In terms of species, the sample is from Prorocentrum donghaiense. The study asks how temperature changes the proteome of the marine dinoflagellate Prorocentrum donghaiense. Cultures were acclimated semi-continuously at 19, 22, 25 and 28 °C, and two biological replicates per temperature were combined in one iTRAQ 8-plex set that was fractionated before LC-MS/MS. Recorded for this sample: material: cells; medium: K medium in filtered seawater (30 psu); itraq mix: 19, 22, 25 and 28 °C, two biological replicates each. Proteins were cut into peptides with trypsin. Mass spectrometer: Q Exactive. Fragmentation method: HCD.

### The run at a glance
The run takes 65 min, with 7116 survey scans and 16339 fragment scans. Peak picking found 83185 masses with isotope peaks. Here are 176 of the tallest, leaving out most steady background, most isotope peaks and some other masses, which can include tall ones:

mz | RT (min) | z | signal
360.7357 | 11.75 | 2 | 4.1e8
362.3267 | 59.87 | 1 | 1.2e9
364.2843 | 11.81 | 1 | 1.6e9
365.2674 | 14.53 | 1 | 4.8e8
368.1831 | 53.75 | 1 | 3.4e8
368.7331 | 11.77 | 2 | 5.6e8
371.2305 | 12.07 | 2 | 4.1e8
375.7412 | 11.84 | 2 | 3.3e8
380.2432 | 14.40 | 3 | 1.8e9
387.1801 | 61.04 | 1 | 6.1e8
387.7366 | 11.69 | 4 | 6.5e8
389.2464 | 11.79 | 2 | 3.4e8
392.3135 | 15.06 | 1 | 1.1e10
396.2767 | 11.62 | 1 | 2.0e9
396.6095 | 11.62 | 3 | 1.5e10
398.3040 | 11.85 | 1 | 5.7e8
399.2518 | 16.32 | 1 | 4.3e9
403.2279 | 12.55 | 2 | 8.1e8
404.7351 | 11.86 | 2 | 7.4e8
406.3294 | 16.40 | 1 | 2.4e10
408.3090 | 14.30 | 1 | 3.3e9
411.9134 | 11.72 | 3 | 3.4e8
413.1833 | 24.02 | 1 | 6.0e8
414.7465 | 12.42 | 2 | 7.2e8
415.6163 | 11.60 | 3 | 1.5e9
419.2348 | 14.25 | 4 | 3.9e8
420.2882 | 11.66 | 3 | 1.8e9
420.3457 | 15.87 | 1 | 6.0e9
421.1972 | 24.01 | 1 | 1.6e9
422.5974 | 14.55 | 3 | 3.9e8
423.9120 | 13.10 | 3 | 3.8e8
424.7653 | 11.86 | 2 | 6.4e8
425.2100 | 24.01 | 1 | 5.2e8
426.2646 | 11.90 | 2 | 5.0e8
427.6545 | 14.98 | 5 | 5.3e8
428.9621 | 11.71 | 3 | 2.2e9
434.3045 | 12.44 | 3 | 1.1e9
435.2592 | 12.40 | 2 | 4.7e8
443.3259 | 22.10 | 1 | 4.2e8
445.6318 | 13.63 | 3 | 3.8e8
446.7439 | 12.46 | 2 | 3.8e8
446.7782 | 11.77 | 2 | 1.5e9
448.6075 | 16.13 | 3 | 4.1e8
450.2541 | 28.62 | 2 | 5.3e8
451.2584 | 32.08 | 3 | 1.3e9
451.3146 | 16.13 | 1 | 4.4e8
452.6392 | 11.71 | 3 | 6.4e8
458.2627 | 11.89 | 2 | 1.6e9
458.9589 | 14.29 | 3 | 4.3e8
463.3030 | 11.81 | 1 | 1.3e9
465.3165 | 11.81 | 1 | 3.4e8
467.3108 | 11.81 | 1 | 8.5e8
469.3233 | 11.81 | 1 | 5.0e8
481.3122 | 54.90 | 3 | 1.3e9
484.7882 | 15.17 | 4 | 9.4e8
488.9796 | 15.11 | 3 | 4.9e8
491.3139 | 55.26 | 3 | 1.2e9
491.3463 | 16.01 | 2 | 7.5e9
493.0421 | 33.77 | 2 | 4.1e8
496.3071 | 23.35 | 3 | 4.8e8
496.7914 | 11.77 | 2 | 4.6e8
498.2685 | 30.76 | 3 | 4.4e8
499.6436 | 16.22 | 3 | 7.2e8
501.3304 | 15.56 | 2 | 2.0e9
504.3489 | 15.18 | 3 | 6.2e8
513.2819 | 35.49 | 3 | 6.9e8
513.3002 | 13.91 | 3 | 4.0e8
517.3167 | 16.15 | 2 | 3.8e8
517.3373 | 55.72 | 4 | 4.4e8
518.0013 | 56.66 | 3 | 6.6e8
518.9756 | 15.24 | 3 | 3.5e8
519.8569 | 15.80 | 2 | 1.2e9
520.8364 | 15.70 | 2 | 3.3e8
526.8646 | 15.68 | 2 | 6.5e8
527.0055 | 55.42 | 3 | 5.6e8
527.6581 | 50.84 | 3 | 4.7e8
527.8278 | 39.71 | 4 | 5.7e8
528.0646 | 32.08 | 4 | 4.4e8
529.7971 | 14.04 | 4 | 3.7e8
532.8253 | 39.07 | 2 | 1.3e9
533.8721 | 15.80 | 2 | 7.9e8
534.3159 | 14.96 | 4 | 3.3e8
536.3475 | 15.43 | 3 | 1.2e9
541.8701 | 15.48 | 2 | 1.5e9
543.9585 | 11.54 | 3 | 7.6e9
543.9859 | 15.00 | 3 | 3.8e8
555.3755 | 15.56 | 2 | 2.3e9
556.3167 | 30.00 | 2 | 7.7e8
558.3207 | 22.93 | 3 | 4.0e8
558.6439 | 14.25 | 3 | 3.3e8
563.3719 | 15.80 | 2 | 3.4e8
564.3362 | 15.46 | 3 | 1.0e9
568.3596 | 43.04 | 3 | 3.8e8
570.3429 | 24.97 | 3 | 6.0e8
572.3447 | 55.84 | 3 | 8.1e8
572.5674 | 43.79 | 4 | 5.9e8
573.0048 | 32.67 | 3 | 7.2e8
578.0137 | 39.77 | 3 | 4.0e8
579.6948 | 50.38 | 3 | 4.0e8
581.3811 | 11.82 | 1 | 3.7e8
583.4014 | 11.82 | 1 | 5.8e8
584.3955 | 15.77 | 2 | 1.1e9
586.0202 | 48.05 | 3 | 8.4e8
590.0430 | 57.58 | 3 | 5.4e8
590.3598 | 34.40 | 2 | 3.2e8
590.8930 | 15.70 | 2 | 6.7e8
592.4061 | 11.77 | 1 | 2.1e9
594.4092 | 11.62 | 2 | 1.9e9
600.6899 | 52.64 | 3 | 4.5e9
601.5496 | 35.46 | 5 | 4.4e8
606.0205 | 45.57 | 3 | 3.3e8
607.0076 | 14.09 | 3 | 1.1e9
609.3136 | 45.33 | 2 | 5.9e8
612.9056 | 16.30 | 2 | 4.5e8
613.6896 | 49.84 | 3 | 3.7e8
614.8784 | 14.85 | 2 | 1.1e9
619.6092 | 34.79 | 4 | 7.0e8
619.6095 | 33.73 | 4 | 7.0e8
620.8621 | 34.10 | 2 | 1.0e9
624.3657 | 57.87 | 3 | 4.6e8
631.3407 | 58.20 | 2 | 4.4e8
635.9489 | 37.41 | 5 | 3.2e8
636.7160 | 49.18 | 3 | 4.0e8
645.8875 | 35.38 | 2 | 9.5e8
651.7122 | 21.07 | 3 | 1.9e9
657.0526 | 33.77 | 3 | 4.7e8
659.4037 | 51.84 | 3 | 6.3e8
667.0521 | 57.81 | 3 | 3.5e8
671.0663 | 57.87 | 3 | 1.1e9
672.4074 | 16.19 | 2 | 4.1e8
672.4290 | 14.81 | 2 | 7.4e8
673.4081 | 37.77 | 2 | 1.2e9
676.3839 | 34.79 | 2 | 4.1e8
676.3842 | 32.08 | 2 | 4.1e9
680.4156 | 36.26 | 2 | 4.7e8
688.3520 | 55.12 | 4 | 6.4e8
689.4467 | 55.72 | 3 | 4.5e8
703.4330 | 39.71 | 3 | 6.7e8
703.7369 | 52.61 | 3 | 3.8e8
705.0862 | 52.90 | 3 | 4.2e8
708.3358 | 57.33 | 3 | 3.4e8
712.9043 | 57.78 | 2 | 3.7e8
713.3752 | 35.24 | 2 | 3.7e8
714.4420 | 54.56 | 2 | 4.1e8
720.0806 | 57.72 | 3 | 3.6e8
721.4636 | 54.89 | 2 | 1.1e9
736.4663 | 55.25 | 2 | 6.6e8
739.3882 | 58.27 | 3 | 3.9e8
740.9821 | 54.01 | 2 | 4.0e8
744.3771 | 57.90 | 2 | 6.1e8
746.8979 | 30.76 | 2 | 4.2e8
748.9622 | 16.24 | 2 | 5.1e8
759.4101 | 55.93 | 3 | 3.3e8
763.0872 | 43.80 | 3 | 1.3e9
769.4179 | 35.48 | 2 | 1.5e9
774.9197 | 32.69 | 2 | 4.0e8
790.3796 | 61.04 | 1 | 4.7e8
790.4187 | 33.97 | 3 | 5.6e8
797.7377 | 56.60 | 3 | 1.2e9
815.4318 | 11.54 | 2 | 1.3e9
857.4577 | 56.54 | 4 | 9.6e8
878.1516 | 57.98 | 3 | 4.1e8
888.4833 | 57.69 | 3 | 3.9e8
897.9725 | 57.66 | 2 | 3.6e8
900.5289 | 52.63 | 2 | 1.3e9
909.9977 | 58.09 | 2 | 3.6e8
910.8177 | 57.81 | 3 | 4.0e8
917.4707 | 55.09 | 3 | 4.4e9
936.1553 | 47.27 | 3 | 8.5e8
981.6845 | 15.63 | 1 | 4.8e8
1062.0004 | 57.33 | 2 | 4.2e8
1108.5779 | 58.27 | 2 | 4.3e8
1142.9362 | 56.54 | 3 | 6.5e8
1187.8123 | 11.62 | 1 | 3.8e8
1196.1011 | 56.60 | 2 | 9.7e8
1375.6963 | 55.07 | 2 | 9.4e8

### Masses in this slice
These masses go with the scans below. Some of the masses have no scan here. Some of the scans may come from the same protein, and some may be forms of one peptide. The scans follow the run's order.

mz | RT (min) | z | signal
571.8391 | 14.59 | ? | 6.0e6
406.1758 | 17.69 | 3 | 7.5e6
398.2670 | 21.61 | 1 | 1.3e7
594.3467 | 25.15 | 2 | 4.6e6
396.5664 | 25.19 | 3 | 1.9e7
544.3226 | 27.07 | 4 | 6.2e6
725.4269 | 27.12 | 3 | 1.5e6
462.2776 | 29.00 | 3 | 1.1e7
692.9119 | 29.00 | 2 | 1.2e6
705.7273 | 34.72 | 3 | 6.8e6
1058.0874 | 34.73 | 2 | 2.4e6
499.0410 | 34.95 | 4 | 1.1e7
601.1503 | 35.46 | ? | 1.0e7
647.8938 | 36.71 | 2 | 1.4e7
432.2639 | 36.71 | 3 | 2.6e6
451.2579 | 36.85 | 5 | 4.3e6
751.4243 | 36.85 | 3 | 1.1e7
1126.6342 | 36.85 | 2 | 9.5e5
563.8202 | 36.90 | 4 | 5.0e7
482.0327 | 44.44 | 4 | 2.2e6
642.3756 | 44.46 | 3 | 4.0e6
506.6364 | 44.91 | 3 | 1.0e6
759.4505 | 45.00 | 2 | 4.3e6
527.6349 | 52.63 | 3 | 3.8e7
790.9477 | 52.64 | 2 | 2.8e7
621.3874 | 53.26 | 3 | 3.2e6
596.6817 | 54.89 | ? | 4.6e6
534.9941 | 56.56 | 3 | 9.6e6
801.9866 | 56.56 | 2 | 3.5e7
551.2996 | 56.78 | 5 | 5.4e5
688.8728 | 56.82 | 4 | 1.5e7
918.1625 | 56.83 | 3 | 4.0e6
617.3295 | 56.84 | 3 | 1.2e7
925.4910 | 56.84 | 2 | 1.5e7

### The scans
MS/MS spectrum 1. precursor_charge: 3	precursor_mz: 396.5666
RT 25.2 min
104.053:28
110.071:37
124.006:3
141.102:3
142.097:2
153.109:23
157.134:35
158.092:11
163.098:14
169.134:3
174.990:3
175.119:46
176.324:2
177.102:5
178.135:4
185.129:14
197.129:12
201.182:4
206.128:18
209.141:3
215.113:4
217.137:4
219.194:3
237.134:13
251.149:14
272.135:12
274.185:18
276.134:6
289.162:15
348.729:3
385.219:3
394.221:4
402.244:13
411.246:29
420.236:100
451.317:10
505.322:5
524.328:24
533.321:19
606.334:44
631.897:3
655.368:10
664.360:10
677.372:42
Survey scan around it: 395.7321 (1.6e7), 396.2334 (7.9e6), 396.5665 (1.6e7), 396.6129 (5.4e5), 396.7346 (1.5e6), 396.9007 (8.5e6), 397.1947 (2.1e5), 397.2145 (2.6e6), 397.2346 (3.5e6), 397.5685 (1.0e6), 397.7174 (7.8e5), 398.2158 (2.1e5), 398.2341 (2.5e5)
Assignment: [iTRAQ8plex]-DLMLHVR (good, 90%)
Annotated peaks: y1 175.119, y2 274.185, y3 411.246, y3^2 206.128, y4 524.328, y5 655.368, b1 420.236, b2 533.321, b3 664.360, y1-NH3 158.092, y3-NH3 394.221, a2 505.322, int. HV-CO 209.141, int. HV 237.134, int. LH 251.149, imm M 104.053, imm H 110.071

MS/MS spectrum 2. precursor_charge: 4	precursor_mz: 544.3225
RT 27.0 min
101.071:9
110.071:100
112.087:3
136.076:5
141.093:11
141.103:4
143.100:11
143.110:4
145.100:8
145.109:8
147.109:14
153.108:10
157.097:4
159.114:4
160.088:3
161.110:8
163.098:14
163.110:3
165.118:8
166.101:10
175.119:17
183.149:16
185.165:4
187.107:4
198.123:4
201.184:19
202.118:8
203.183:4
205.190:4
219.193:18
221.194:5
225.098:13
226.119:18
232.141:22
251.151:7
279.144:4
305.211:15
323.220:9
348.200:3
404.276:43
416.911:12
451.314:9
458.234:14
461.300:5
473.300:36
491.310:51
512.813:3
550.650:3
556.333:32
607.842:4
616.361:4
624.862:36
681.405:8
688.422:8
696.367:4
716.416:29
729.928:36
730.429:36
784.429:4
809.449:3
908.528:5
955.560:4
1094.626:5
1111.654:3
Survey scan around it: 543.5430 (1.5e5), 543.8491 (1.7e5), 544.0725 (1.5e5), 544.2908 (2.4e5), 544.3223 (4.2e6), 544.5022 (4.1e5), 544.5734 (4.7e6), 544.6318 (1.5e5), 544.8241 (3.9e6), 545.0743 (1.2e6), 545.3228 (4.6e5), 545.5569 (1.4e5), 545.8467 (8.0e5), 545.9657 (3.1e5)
Assignment: [iTRAQ8plex]-VSPQPIHSVVIVRPEGR (firm, 99%)
Annotated peaks: y1 175.119, y2 232.141, y4 458.234, y9^2 512.813, y10 1111.654, y10^2 556.333, y11^2 624.862, y11^3 416.911, y12^2 681.405, y13^2 729.928, b1 404.276, b2 491.310, b4 716.416, y6-NH3 696.367, y6-H2O^2 348.200, y7-NH3 809.449, y8-NH3 908.528, y10-NH3 1094.626, b2-H2O 473.300, b9-H2O^2 616.361, int. SV-CO 159.114, int. SV 187.107, int. PQ-CO 198.123, int. HS 225.098, int. PQ 226.119, int. IH 251.151, imm Q 101.071, imm H 110.071, imm R-NH3 112.087, tag ion 305.211, y13^2 M+1 730.429

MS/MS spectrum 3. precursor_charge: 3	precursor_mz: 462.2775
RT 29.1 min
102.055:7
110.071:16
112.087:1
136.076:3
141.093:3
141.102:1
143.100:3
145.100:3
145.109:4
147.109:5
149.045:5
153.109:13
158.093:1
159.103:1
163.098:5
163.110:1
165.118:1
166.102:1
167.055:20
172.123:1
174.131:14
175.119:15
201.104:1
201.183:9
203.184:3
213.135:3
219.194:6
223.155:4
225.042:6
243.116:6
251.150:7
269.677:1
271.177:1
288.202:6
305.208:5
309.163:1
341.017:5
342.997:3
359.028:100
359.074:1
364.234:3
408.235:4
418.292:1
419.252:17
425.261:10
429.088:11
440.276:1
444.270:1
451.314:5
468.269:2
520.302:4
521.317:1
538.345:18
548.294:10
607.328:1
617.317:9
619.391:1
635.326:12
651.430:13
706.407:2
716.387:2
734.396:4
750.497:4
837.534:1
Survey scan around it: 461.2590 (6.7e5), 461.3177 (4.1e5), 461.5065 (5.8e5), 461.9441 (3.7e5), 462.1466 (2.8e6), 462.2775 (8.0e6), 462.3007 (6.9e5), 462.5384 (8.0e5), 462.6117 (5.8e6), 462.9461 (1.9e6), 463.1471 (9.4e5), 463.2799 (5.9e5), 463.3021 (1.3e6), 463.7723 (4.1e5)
Assignment: [iTRAQ8plex]-NESVILHLR (firm, 99%)
Annotated peaks: y1 175.119, y2 288.202, y3 425.261, y3^2 213.135, y4 538.345, y4^2 269.677, y5 651.430, y6 750.497, y7 837.534, b1 419.252, b2 548.294, b3 635.326, b4 734.396, y1-NH3 158.093, y2-NH3 271.177, y3-NH3 408.235, y4-NH3 521.317, b3-H2O 617.317, b4-H2O 716.387, a2 520.302, a3 607.328, a4 706.407, int. ILH 364.234, imm E 102.055, imm H 110.071, imm R-NH3 112.087

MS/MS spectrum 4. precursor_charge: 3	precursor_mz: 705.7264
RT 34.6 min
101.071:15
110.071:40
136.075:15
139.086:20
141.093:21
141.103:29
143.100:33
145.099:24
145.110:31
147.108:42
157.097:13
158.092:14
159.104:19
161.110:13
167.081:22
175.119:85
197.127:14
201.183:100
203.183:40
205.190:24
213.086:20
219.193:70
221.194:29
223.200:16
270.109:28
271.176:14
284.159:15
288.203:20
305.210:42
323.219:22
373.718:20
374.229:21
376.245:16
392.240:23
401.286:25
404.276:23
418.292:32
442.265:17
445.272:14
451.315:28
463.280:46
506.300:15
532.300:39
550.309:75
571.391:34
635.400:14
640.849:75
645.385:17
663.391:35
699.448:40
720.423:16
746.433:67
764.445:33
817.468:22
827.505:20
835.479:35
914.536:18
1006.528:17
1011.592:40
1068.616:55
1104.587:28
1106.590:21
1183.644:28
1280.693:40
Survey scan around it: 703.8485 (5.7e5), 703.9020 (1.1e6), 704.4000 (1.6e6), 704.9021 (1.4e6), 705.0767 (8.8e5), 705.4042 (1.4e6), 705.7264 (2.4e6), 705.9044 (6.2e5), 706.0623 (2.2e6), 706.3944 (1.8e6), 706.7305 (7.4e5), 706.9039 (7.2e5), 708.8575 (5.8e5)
Assignment: [iTRAQ8plex]-SASLTAPN[Deamidated]GPSQQAVILR (firm, 99%)
Annotated peaks: y1 175.119, y2 288.203, y3 401.286, y5 571.391, y6 699.448, y7 827.505, y8 914.536, y9 1011.592, y9^2 506.300, y10 1068.616, y11 1183.644, y12 1280.693, y12^2 640.849, b1 392.240, b2 463.280, b3 550.309, b4 663.391, b5 764.445, b6 835.479, b9 1104.587, y1-NH3 158.092, y2-NH3 271.176, b2-H2O 445.272, b3-H2O 532.300, b4-H2O 645.385, b5-H2O 746.433, b6-H2O 817.468, a4 635.400, int. PN[Deamidated] 213.086, int. PN[Deamidated]G 270.109, imm Q 101.071, tag ion 305.210

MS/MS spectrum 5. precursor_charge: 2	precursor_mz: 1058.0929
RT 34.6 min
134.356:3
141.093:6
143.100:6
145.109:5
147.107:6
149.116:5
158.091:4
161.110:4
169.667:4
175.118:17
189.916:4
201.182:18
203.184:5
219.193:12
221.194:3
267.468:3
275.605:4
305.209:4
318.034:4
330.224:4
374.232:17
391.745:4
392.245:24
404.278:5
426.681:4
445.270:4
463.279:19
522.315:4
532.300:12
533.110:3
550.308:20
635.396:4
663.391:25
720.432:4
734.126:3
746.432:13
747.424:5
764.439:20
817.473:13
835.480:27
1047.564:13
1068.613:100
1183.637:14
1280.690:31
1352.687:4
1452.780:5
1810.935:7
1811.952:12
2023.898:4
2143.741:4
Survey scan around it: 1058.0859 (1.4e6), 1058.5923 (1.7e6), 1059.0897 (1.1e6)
Same neutral mass as scan 4, in a different charge state and at about the same time. Recurring here: that scan's b3, b4, b5, b6, y1, y10, y11 and y12.
Assignment: [iTRAQ8plex]-SASLTAPN[Deamidated]GPSQQAVILR (firm, 99%)
Annotated peaks: y1 175.118, y10 1068.613, y11 1183.637, y12 1280.690, y14 1452.780, b1 392.245, b2 463.279, b3 550.308, b4 663.391, b5 764.439, b6 835.480, b8 1047.564, y1-NH3 158.091, b2-H2O 445.270, b3-H2O 532.300, b5-H2O 746.432, b6-H2O 817.473, b16-NH3 1810.935, a3 522.315, a4 635.396, tag ion 305.209, b16-NH3 M+1 1811.952

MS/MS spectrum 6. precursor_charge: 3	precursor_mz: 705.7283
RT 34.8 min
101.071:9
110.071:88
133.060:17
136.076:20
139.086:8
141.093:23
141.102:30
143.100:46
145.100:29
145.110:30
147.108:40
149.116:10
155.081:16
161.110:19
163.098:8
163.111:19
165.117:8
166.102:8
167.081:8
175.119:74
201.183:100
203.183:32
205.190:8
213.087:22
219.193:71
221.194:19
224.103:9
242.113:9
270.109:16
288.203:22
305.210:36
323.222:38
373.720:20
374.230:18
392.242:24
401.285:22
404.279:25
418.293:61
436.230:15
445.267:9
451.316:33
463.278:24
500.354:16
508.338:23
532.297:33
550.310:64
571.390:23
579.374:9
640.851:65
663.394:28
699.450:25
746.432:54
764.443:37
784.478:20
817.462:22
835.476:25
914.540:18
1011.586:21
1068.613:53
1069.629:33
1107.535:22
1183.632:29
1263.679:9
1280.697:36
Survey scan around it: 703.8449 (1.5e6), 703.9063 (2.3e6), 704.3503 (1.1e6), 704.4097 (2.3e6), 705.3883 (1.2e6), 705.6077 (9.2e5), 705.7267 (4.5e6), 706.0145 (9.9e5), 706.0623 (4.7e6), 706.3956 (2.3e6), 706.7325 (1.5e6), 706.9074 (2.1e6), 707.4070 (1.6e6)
Same precursor as scan 4 and at about the same time. Shared peaks include scan 4's y5, y6, y8, y9, y10, y11, y12 and y12^2.
Assignment: [iTRAQ8plex]-SASLTAPN[Deamidated]GPSQQAVILR (good, 90%)
Annotated peaks: y1 175.119, y2 288.203, y3 401.285, y4 500.354, y5 571.390, y6 699.450, y8 914.540, y9 1011.586, y10 1068.613, y11 1183.632, y12 1280.697, y12^2 640.851, b1 392.242, b2 463.278, b3 550.310, b4 663.394, b5 764.443, b6 835.476, y12-NH3 1263.679, b2-H2O 445.267, b3-H2O 532.297, b5-H2O 746.432, b6-H2O 817.462, int. GP 155.081, int. PN[Deamidated] 213.087, int. GPS-H2O 224.103, int. GPS 242.113, int. PN[Deamidated]G 270.109, imm Q 101.071, tag ion 305.210

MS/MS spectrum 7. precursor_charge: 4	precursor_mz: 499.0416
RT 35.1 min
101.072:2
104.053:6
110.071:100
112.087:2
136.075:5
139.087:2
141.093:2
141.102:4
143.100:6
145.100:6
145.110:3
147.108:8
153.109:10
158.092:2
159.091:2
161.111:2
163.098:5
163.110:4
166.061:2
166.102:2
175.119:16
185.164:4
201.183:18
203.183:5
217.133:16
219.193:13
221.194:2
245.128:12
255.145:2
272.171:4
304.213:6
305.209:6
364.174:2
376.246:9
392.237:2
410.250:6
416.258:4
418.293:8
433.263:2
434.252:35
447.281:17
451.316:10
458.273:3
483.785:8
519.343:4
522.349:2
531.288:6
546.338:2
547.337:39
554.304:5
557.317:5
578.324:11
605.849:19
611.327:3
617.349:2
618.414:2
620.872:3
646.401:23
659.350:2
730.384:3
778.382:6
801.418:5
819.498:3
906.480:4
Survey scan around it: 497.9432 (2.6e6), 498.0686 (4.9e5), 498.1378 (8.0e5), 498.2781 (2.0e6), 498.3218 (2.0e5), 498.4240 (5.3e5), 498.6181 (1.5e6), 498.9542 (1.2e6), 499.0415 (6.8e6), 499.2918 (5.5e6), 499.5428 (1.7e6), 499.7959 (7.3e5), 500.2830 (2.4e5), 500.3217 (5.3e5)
Assignment: [iTRAQ8plex]-ELVHPFFPDRK[iTRAQ8plex] (firm, 99%)
Annotated peaks: y1 451.316, y2^2 304.213, y4 819.498, y4^2 410.250, y5^2 483.785, y6^2 557.317, y7^2 605.849, b1 434.252, b2 547.337, b3 646.401, b4^2 392.237, a2 519.343, a3 618.414, int. PF-CO 217.133, int. PF 245.128, imm H 110.071, imm R-NH3 112.087, tag ion 305.209

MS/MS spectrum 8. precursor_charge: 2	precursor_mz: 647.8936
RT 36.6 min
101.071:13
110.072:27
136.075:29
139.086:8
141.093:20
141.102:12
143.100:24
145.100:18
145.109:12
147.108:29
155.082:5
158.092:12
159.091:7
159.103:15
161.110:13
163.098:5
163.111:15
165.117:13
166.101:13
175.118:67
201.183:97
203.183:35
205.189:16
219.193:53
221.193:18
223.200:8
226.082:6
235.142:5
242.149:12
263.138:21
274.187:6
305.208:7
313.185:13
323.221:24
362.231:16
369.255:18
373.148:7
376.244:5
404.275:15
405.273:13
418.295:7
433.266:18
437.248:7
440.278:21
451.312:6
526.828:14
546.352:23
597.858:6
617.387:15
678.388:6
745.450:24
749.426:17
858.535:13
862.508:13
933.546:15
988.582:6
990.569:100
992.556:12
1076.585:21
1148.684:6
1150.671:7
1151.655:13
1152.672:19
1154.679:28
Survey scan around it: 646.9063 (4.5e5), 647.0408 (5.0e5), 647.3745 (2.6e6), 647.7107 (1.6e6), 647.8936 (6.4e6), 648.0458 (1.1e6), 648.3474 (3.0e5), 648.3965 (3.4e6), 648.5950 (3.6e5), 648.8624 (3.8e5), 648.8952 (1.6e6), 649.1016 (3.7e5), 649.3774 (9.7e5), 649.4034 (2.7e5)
Assignment: [iTRAQ8plex]-GALAQIYVR (firm, 98%)
Annotated peaks: y1 175.118, y2 274.187, y3 437.248, y5 678.388, y6 749.426, y7 862.508, y8 933.546, b1 362.231, b2 433.266, b3 546.352, b4 617.387, b5 745.450, b6 858.535, y1-NH3 158.092, a2 405.273, int. LAQ 313.185, imm Q 101.071, imm Y 136.075, tag ion 305.208

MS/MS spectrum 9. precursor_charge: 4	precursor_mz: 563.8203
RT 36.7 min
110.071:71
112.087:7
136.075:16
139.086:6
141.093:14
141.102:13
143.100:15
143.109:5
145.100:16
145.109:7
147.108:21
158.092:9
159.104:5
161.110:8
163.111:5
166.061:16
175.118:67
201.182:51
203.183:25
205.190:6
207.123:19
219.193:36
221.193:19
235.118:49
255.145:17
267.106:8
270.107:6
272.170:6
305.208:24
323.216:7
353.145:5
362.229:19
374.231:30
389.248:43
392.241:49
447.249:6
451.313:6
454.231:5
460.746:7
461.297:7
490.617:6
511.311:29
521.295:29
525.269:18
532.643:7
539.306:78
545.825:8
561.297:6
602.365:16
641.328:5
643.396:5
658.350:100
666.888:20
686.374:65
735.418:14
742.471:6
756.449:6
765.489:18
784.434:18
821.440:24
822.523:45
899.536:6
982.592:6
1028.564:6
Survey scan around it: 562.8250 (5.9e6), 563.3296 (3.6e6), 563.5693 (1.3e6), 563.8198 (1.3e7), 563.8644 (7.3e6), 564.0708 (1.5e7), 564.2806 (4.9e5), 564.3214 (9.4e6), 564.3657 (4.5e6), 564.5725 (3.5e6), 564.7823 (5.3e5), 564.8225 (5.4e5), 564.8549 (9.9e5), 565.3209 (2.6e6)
Assignment: [iTRAQ8plex]-SFFPHELK[iTRAQ8plex]PGDTIR (firm, 99%)
Annotated peaks: y1 175.118, y3 389.248, y5 561.297, y6 658.350, y7^2 545.825, y8^2 602.365, y9^2 666.888, y10^2 735.418, y10^3 490.617, b1 392.241, b2 539.306, b3 686.374, b5^2 460.746, b6^2 525.269, y1-NH3 158.092, y6-NH3 641.328, b2-H2O 521.295, a2 511.311, int. PH-CO 207.123, int. PH 235.118, int. HE 267.106, int. PGD 270.107, imm H 110.071, imm R-NH3 112.087, tag ion 305.208

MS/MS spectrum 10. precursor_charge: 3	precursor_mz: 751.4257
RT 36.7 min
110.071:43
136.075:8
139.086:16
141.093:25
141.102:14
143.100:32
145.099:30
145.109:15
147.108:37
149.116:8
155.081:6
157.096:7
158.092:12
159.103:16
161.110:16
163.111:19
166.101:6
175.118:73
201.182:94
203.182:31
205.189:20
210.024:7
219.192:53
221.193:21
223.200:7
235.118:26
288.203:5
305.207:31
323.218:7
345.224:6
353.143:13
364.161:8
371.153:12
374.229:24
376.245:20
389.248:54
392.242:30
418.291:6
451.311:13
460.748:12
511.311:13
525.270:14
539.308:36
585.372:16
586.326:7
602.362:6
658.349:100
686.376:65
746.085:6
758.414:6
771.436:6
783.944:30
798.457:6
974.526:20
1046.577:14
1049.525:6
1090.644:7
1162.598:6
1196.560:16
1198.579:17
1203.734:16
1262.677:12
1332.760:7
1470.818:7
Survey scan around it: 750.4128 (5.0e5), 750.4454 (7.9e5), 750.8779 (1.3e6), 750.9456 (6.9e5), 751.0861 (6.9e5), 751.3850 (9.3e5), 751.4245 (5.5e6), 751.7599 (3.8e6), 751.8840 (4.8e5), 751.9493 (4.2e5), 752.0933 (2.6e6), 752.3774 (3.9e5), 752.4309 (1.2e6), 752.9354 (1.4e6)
The same neutral mass as scan 9, in a different charge state and at about the same time. The peaks in common include that scan's b2, b3, b5^2, b6^2, y1, y3, y6 and y8^2.
Assignment: [iTRAQ8plex]-SFFPHELK[iTRAQ8plex]PGDTIR (firm, 99%)
Annotated peaks: y1 175.118, y2 288.203, y3 389.248, y6 658.349, y7 1090.644, y8 1203.734, y8^2 602.362, y9 1332.760, y11^2 783.944, b1 392.242, b2 539.308, b3 686.376, b5^2 460.748, b6 1049.525, b6^2 525.270, b7 1162.598, y1-NH3 158.092, b12-NH3^2 974.526, a2 511.311, int. PG 155.081, int. PH 235.118, int. PHE 364.161, int. PGDT 371.153, imm H 110.071

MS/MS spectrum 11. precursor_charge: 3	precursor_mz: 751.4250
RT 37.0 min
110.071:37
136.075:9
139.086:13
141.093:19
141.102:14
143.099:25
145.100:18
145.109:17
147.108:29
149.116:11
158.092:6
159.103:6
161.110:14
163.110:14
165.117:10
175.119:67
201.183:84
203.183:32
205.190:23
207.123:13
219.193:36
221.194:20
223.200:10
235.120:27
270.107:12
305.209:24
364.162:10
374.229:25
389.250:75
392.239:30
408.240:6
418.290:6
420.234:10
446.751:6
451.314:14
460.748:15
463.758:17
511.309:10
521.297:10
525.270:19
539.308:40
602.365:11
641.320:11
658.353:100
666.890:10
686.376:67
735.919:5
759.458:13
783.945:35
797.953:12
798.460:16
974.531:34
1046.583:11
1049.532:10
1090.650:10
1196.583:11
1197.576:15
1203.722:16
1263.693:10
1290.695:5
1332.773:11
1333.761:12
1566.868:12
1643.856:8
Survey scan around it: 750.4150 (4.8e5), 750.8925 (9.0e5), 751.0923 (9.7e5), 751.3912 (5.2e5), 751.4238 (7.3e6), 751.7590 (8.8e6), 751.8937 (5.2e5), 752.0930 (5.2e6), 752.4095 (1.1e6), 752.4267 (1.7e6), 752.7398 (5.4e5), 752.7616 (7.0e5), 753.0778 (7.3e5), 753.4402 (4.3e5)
Same neutral mass as scan 9, in a different charge state and at about the same time. Recurring here: scan 9's b3, b5^2, b6^2, y1, y3, y6, y8^2 and y9^2.
Assignment: [iTRAQ8plex]-SFFPHELK[iTRAQ8plex]PGDTIR (firm, 99%)
Annotated peaks: y1 175.119, y3 389.250, y6 658.353, y7 1090.650, y8 1203.722, y8^2 602.365, y9 1332.773, y9^2 666.890, y11 1566.868, y11^2 783.945, b1 392.239, b2 539.308, b3 686.376, b5^2 460.748, b6 1049.532, b6^2 525.270, b8^2 797.953, y1-NH3 158.092, y6-NH3 641.320, b2-H2O 521.297, b12-NH3^2 974.531, a2 511.309, int. PH-CO 207.123, int. PH 235.120, int. PGD 270.107, int. PHE 364.162, imm H 110.071, tag ion 305.209, b8^2 M+1 798.460

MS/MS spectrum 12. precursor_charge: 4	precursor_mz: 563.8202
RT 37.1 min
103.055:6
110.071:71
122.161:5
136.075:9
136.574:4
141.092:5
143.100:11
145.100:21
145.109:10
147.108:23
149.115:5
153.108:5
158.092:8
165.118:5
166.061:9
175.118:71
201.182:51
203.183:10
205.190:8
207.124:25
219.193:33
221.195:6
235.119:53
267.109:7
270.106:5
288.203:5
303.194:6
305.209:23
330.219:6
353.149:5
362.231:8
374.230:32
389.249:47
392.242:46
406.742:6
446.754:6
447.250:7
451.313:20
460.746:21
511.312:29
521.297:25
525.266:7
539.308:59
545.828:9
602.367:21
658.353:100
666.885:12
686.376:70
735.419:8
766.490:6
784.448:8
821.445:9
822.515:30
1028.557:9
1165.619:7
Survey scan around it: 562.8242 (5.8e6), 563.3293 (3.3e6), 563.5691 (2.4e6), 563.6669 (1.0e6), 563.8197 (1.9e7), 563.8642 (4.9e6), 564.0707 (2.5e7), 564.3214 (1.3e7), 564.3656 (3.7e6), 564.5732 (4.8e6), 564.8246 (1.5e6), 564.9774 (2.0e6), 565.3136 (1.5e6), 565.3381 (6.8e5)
The same precursor as scan 9 and at about the same time. Shared peaks include scan 9's b6^2, y1, y3, y6, y7^2, y8^2, y9^2 and y10^2.
Assignment: [iTRAQ8plex]-SFFPHELK[iTRAQ8plex]PGDTIR (firm, 99%)
Annotated peaks: y1 175.118, y2 288.203, y3 389.249, y6 658.353, y7^2 545.828, y8^2 602.367, y9^2 666.885, y10^2 735.419, b1 392.242, b2 539.308, b3 686.376, b5^2 460.746, b6^2 525.266, y1-NH3 158.092, b2-H2O 521.297, a2 511.312, int. PH-CO 207.124, int. PH 235.119, int. HE 267.109, int. PGD 270.106, imm H 110.071, tag ion 305.209

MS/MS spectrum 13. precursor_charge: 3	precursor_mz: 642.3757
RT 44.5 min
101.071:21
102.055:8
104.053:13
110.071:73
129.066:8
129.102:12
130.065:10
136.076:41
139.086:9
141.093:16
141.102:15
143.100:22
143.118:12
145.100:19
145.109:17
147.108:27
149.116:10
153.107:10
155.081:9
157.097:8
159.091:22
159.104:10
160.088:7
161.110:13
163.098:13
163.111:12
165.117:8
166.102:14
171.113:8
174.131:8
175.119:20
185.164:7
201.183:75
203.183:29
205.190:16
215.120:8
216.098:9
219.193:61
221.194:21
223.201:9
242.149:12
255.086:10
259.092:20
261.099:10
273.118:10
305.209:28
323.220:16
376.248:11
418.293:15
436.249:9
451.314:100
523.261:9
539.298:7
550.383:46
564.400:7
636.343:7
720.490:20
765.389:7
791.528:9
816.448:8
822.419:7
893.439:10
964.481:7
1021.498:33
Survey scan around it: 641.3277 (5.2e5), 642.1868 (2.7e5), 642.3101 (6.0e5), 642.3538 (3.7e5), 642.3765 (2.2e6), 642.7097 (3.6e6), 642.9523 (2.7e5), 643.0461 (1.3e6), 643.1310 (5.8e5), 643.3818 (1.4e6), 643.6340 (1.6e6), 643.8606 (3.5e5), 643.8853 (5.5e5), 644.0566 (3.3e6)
Assignment: TNIGHLEGAAGIAGLVK[iTRAQ8plex] (firm, 99%)
Annotated peaks: y1 451.314, y2 550.383, y4 720.490, y5 791.528, b2 216.098, b5 523.261, b6 636.343, b7 765.389, b8 822.419, b9 893.439, b10 964.481, b11 1021.498, int. AGI 242.149, imm E 102.055, imm H 110.071, tag ion 305.209

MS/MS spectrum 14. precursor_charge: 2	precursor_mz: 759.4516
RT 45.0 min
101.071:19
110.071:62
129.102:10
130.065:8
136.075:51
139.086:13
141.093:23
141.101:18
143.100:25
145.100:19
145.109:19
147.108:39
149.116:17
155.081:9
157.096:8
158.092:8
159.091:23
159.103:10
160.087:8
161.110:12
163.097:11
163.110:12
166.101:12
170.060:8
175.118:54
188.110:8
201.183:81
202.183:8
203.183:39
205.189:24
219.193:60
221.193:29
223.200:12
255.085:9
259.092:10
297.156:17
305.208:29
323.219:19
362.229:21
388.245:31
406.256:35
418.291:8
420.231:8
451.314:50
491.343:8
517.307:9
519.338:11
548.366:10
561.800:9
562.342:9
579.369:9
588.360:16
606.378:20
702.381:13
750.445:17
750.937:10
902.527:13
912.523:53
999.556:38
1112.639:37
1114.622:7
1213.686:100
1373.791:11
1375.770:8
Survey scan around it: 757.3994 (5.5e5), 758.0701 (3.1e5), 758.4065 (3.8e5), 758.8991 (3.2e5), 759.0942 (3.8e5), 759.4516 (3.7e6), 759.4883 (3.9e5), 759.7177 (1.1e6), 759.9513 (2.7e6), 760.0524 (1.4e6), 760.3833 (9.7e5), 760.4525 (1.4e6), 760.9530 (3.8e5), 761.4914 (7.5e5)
Assignment: [iTRAQ8plex]-TLSPAQVASALR (firm, 99%)
Annotated peaks: y1 175.118, y5 517.307, y9 912.523, y10 999.556, y11 1112.639, b1 406.256, b2 519.338, b3 606.378, b6 902.527, y1-NH3 158.092, b3-H2O 588.360, a2 491.343, prec-H2O^2 750.445, prec-NH3^2 750.937, int. PAQ 297.156, imm Q 101.071

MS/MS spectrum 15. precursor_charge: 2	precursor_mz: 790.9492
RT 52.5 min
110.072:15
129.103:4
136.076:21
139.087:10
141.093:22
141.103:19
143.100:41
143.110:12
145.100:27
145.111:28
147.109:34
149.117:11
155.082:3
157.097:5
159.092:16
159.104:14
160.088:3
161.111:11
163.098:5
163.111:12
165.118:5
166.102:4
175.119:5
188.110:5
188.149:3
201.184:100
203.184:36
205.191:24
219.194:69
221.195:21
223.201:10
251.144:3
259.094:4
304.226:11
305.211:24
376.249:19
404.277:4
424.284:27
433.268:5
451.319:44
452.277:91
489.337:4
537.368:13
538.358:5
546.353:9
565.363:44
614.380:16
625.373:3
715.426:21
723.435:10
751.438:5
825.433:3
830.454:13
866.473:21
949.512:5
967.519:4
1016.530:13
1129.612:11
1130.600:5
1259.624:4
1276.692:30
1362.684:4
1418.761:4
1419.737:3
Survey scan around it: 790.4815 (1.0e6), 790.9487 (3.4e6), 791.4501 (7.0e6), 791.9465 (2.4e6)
Assignment: [iTRAQ8plex]-FLWDTYK[iTRAQ8plex] (firm, 99%)
Annotated peaks: y1 451.319, y2 614.380, y3 715.426, y4 830.454, y5 1016.530, y6 1129.612, b1 452.277, b2 565.363, b3 751.438, b4 866.473, b5 967.519, b6 1130.600, b5-H2O 949.512, a1 424.284, a2 537.368, imm Y 136.076, imm W 159.092, tag ion 305.211

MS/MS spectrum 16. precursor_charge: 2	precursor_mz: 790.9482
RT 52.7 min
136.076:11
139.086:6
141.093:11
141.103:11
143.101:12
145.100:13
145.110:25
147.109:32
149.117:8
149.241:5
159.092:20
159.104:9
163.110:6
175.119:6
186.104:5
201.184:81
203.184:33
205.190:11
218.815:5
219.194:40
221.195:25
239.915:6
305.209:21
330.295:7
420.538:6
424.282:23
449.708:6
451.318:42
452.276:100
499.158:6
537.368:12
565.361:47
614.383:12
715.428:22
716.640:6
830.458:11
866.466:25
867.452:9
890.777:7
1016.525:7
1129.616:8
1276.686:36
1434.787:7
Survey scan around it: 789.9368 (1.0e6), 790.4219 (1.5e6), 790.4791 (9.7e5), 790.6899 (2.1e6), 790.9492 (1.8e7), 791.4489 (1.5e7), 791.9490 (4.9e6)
The same precursor as scan 15 and at about the same time. Recurring here: that scan's b2, b4, y1, y2, y3, y4, y5 and y6.
Assignment: [iTRAQ8plex]-FLWDTYK[iTRAQ8plex] (firm, 99%)
Annotated peaks: y1 451.318, y2 614.383, y3 715.428, y4 830.458, y5 1016.525, y6 1129.616, b1 452.276, b2 565.361, b4 866.466, a1 424.282, a2 537.368, imm Y 136.076, imm W 159.092

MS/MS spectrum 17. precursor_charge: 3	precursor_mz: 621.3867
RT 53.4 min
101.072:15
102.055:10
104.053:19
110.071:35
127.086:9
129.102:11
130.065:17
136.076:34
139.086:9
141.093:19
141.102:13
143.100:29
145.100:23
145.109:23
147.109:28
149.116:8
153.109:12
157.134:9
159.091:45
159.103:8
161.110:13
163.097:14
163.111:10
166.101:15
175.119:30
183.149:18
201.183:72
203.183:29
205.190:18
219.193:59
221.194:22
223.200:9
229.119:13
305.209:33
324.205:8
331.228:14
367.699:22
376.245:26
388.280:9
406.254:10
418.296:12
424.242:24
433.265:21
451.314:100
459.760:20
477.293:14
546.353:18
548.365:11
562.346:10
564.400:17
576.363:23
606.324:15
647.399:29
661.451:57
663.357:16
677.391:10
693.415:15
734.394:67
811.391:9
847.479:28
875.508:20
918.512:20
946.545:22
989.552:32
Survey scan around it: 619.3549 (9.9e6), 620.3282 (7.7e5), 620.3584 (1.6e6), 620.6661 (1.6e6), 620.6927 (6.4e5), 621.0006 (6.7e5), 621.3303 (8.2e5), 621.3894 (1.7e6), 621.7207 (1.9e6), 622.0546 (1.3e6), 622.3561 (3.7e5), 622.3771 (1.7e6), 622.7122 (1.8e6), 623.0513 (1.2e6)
Assignment: [iTRAQ8plex]-AETGAIAAVLPLK[iTRAQ8plex] (firm, 98%)
Annotated peaks: y1 451.314, y2 564.400, y3 661.451, y3^2 331.228, b1 376.245, b4 663.357, b5 734.394, b6 847.479, b7 918.512, b8 989.552, a2 477.293, imm E 102.055, tag ion 305.209

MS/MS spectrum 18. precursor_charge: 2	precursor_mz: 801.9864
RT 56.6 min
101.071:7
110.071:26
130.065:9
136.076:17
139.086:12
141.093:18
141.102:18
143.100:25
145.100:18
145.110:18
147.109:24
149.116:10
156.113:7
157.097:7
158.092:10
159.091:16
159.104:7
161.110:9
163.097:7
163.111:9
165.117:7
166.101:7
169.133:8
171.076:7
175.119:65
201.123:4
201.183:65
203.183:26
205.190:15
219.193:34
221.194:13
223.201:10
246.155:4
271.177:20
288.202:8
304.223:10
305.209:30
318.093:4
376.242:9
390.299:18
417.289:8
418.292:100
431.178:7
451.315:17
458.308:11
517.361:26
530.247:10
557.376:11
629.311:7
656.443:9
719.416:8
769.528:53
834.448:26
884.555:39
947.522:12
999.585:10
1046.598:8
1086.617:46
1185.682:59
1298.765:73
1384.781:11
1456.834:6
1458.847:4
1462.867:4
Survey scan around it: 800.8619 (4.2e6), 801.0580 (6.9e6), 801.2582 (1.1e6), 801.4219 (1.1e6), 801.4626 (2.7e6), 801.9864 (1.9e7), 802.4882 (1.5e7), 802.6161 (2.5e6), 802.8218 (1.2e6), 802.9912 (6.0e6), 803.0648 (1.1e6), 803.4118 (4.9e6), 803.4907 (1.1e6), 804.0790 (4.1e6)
Assignment: [iTRAQ8plex]-LVSDDIVVGIIR (firm, 99%)
Annotated peaks: y1 175.119, y2 288.202, y4 458.308, y5 557.376, y6 656.443, y7 769.528, y8 884.555, y9 999.585, y10 1086.617, y11 1185.682, b1 418.292, b2 517.361, b4 719.416, b5 834.448, b6 947.522, b7 1046.598, y1-NH3 158.092, y2-NH3 271.177, a1 390.299, int. VG 157.097, int. SDD 318.093, int. SDDI 431.178, tag ion 305.209

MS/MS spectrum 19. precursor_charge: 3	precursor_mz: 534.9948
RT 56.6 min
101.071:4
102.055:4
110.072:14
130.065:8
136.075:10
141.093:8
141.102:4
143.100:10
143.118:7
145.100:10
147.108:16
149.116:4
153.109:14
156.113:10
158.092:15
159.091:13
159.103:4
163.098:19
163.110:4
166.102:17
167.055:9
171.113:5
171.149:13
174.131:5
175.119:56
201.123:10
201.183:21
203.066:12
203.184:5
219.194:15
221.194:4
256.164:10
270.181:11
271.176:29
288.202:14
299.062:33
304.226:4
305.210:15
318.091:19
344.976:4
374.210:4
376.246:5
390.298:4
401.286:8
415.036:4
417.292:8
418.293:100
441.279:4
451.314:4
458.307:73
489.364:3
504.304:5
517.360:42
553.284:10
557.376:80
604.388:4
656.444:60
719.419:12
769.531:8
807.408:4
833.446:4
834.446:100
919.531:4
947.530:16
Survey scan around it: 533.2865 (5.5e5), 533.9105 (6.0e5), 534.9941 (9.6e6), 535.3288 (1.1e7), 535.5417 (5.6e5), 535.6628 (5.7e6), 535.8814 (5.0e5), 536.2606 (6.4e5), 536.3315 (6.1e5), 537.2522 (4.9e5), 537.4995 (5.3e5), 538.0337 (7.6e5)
The same neutral mass as scan 18, in a different charge state and at about the same time. The peaks in common include scan 18's b5, b6, y1, y2, y4, y5, y6 and y7.
Assignment: [iTRAQ8plex]-LVSDDIVVGIIR (firm, 99%)
Annotated peaks: y1 175.119, y2 288.202, y3 401.286, y4 458.307, y5 557.376, y6 656.444, y7 769.531, b1 418.293, b2 517.360, b3 604.388, b4 719.419, b5 834.446, b6 947.530, y1-NH3 158.092, y2-NH3 271.176, y4-NH3 441.279, a1 390.298, a2 489.364, a6 919.531, int. GI-CO 143.118, int. GI 171.113, int. SD 203.066, int. VVG 256.164, int. VGI 270.181, int. SDD 318.091, tag ion 305.210

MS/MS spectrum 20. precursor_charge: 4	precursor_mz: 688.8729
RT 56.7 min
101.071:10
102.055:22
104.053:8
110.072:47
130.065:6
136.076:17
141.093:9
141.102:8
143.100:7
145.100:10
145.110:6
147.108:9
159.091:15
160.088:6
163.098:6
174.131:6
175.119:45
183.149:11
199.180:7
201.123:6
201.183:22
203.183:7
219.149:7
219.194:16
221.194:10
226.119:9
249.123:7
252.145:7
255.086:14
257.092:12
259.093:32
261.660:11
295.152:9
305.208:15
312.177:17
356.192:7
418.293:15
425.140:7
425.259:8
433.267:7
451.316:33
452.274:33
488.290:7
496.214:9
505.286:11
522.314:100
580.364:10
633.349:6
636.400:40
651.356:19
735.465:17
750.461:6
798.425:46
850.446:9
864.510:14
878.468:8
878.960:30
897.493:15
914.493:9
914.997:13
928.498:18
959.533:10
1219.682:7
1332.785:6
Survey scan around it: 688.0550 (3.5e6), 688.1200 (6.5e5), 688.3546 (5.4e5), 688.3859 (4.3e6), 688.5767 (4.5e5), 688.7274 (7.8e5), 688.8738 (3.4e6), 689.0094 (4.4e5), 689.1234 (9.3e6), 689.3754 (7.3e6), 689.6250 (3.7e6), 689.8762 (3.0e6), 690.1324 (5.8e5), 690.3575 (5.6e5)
Assignment: [iTRAQ8plex]-FALVELQNLHDDGVVFEPIHR (firm, 99%)
Annotated peaks: y1 175.119, y2 312.177, y3 425.259, y4 522.314, y4^2 261.660, y5 651.356, y6 798.425, y7 897.493, b1 452.274, b3 636.400, b4 735.465, b5 864.510, b8 1219.682, b9 1332.785, b12^2 850.446, b13^2 878.960, b14^2 928.498, y2-NH3 295.152, y4-NH3 505.286, y5-H2O 633.349, int. LQN 356.192, int. HDDG 425.140, imm Q 101.071, imm E 102.055, imm H 110.072

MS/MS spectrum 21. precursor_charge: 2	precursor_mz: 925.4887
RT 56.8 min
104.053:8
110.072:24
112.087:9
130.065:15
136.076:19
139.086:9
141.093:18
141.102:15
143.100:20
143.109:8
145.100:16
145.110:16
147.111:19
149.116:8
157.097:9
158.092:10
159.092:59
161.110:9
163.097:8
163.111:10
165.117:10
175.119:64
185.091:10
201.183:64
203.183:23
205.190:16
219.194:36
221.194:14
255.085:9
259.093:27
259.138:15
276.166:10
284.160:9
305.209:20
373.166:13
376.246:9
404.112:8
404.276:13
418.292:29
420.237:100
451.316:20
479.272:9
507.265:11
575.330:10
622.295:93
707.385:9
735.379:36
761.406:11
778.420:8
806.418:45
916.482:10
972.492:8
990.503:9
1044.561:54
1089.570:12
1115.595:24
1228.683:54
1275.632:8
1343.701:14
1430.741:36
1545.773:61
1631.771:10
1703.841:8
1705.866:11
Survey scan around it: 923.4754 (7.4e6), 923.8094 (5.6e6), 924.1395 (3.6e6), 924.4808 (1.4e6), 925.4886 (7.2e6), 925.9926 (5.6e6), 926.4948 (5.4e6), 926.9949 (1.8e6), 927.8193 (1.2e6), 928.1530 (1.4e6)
Assignment: [iTRAQ8plex]-DSDLAPSVWWITR (firm, 99%)
Annotated peaks: y1 175.119, y2 276.166, y4 575.330, y5 761.406, y8 1044.561, y9 1115.595, y10 1228.683, y11 1343.701, y12 1430.741, b1 420.237, b2 507.265, b3 622.295, b4 735.379, b5 806.418, b7 990.503, b8 1089.570, y1-NH3 158.092, y2-NH3 259.138, b7-H2O 972.492, a2 479.272, a4 707.385, a5 778.420, prec-H2O^2 916.482, int. PS-CO 157.097, int. PS 185.091, int. PSV 284.160, int. WW 373.166, imm R-NH3 112.087, imm W 159.092, tag ion 305.209

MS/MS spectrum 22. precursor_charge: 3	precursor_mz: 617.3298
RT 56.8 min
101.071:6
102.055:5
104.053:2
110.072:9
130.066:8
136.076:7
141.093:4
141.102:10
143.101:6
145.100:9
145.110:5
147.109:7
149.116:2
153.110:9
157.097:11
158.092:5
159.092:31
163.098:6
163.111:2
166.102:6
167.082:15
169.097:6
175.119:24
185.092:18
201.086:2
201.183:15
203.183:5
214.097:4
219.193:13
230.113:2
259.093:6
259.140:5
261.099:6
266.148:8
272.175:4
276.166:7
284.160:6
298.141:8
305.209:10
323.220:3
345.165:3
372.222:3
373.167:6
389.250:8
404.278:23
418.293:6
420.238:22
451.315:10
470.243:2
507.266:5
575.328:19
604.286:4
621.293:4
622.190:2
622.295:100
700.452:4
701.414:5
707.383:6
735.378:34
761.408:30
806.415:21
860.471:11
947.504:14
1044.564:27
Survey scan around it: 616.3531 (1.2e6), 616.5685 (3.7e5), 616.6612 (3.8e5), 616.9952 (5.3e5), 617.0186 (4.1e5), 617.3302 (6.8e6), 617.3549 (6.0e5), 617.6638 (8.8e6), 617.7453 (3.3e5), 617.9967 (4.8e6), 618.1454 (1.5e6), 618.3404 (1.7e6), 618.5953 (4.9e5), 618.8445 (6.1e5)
The same neutral mass as scan 21, in a different charge state and at about the same time. The peaks in common include that scan's b3, b4, b5, y1, y2, y4, y5 and y8.
Assignment: [iTRAQ8plex]-DSDLAPSVWWITR (firm, 99%)
Annotated peaks: y1 175.119, y2 276.166, y3 389.250, y4 575.328, y5 761.408, y6 860.471, y7 947.504, y8 1044.564, b1 420.238, b2 507.266, b3 622.295, b4 735.378, b5 806.415, y1-NH3 158.092, y2-NH3 259.140, y3-NH3 372.222, b3-H2O 604.286, a4 707.383, int. AP-CO 141.102, int. PS-CO 157.097, int. PS-H2O 167.082, int. AP 169.097, int. PS 185.092, int. PSV-H2O 266.148, int. PSV 284.160, int. WW 373.167, imm W 159.092, tag ion 305.209

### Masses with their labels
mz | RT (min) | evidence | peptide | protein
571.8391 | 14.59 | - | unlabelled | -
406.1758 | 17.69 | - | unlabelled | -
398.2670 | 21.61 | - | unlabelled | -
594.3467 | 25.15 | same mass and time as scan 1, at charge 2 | [iTRAQ8plex]-DLMLHVR | Uncharacterized protein (A0ABN9W3Y1)
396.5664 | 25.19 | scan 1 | [iTRAQ8plex]-DLMLHVR | Uncharacterized protein (A0ABN9W3Y1)
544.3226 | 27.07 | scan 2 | [iTRAQ8plex]-VSPQPIHSVVIVRPEGR | a variant or close relative of DUF1015 domain-containing protein (A0ABN9S343)
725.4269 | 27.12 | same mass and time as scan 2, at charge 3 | [iTRAQ8plex]-VSPQPIHSVVIVRPEGR | a variant or close relative of DUF1015 domain-containing protein (A0ABN9S343)
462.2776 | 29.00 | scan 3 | [iTRAQ8plex]-NESVILHLR | Uncharacterized protein (A0ABN9W3Y1)
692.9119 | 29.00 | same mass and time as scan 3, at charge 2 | [iTRAQ8plex]-NESVILHLR | Uncharacterized protein (A0ABN9W3Y1)
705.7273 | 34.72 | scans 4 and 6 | [iTRAQ8plex]-SASLTAPN[Deamidated]GPSQQAVILR | Uncharacterized protein (A0ABN9W3Y1)
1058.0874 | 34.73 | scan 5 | [iTRAQ8plex]-SASLTAPN[Deamidated]GPSQQAVILR | Uncharacterized protein (A0ABN9W3Y1)
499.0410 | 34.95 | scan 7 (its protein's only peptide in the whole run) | [iTRAQ8plex]-ELVHPFFPDRK[iTRAQ8plex] | valine--tRNA ligase (A0ABN9V7H4) (rests on one peptide)
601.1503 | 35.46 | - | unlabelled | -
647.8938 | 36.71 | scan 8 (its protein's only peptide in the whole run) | [iTRAQ8plex]-GALAQIYVR | phosphoglycerate mutase (2,3-diphosphoglycerate-dependent) (A0ABN9XF13) (rests on one peptide)
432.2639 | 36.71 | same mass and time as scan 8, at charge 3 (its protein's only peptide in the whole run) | [iTRAQ8plex]-GALAQIYVR | phosphoglycerate mutase (2,3-diphosphoglycerate-dependent) (A0ABN9XF13) (rests on one peptide)
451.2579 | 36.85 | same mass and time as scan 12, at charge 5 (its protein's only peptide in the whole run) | [iTRAQ8plex]-SFFPHELK[iTRAQ8plex]PGDTIR | 50S ribosomal protein L19, chloroplastic (A0ABN9RSR1) (rests on one peptide)
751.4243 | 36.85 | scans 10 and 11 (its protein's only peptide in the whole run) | [iTRAQ8plex]-SFFPHELK[iTRAQ8plex]PGDTIR | 50S ribosomal protein L19, chloroplastic (A0ABN9RSR1) (rests on one peptide)
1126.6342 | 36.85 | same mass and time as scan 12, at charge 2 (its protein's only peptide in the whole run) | [iTRAQ8plex]-SFFPHELK[iTRAQ8plex]PGDTIR | 50S ribosomal protein L19, chloroplastic (A0ABN9RSR1) (rests on one peptide)
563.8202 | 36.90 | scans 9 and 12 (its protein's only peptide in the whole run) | [iTRAQ8plex]-SFFPHELK[iTRAQ8plex]PGDTIR | 50S ribosomal protein L19, chloroplastic (A0ABN9RSR1) (rests on one peptide)
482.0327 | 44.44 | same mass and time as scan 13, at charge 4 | TNIGHLEGAAGIAGLVK[iTRAQ8plex] | Uncharacterized protein (A0ABN9W3Y1)
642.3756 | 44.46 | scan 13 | TNIGHLEGAAGIAGLVK[iTRAQ8plex] | Uncharacterized protein (A0ABN9W3Y1)
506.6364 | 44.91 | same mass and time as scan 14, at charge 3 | [iTRAQ8plex]-TLSPAQVASALR | Uncharacterized protein (A0ABN9W3Y1)
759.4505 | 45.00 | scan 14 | [iTRAQ8plex]-TLSPAQVASALR | Uncharacterized protein (A0ABN9W3Y1)
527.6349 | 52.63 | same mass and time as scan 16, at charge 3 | [iTRAQ8plex]-FLWDTYK[iTRAQ8plex] | PCI domain-containing protein (A0ABN9TZS1)
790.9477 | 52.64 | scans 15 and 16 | [iTRAQ8plex]-FLWDTYK[iTRAQ8plex] | PCI domain-containing protein (A0ABN9TZS1)
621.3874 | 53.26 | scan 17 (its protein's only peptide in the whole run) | [iTRAQ8plex]-AETGAIAAVLPLK[iTRAQ8plex] | histidine--tRNA ligase (A0ABN9X0T0) (rests on one peptide)
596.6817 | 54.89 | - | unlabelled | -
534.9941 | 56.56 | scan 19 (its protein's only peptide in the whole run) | [iTRAQ8plex]-LVSDDIVVGIIR | Adenylate kinase active site lid domain-containing protein (A0ABN9SSH6) (rests on one peptide)
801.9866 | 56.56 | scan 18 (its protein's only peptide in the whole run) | [iTRAQ8plex]-LVSDDIVVGIIR | Adenylate kinase active site lid domain-containing protein (A0ABN9SSH6) (rests on one peptide)
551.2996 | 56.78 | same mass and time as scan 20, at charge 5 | [iTRAQ8plex]-FALVELQNLHDDGVVFEPIHR | DUF1015 domain-containing protein (A0ABN9S343)
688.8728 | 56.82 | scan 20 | [iTRAQ8plex]-FALVELQNLHDDGVVFEPIHR | DUF1015 domain-containing protein (A0ABN9S343)
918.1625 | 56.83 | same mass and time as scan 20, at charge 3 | [iTRAQ8plex]-FALVELQNLHDDGVVFEPIHR | DUF1015 domain-containing protein (A0ABN9S343)
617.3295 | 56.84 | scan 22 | [iTRAQ8plex]-DSDLAPSVWWITR | Uncharacterized protein (A0ABN9W3Y1)
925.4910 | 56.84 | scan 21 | [iTRAQ8plex]-DSDLAPSVWWITR | Uncharacterized protein (A0ABN9W3Y1)

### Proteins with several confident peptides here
- Scans 1, 3, 4, 5, 6, 13, 14, 21 and 22: 6 peptides of Uncharacterized protein (PCOR1329_LOCUS63255, A0ABN9W3Y1, Prorocentrum cordatum). These scans cover residues 3103-3119, 3776-3784, 6286-6298, 7458-7475, 10064-10070 and 13445-13456 of its 15912 residues.
- Scans 2 and 20: 2 peptides of DUF1015 domain-containing protein (PCOR1329_LOCUS25043, A0ABN9S343, Prorocentrum cordatum) or of its close relatives.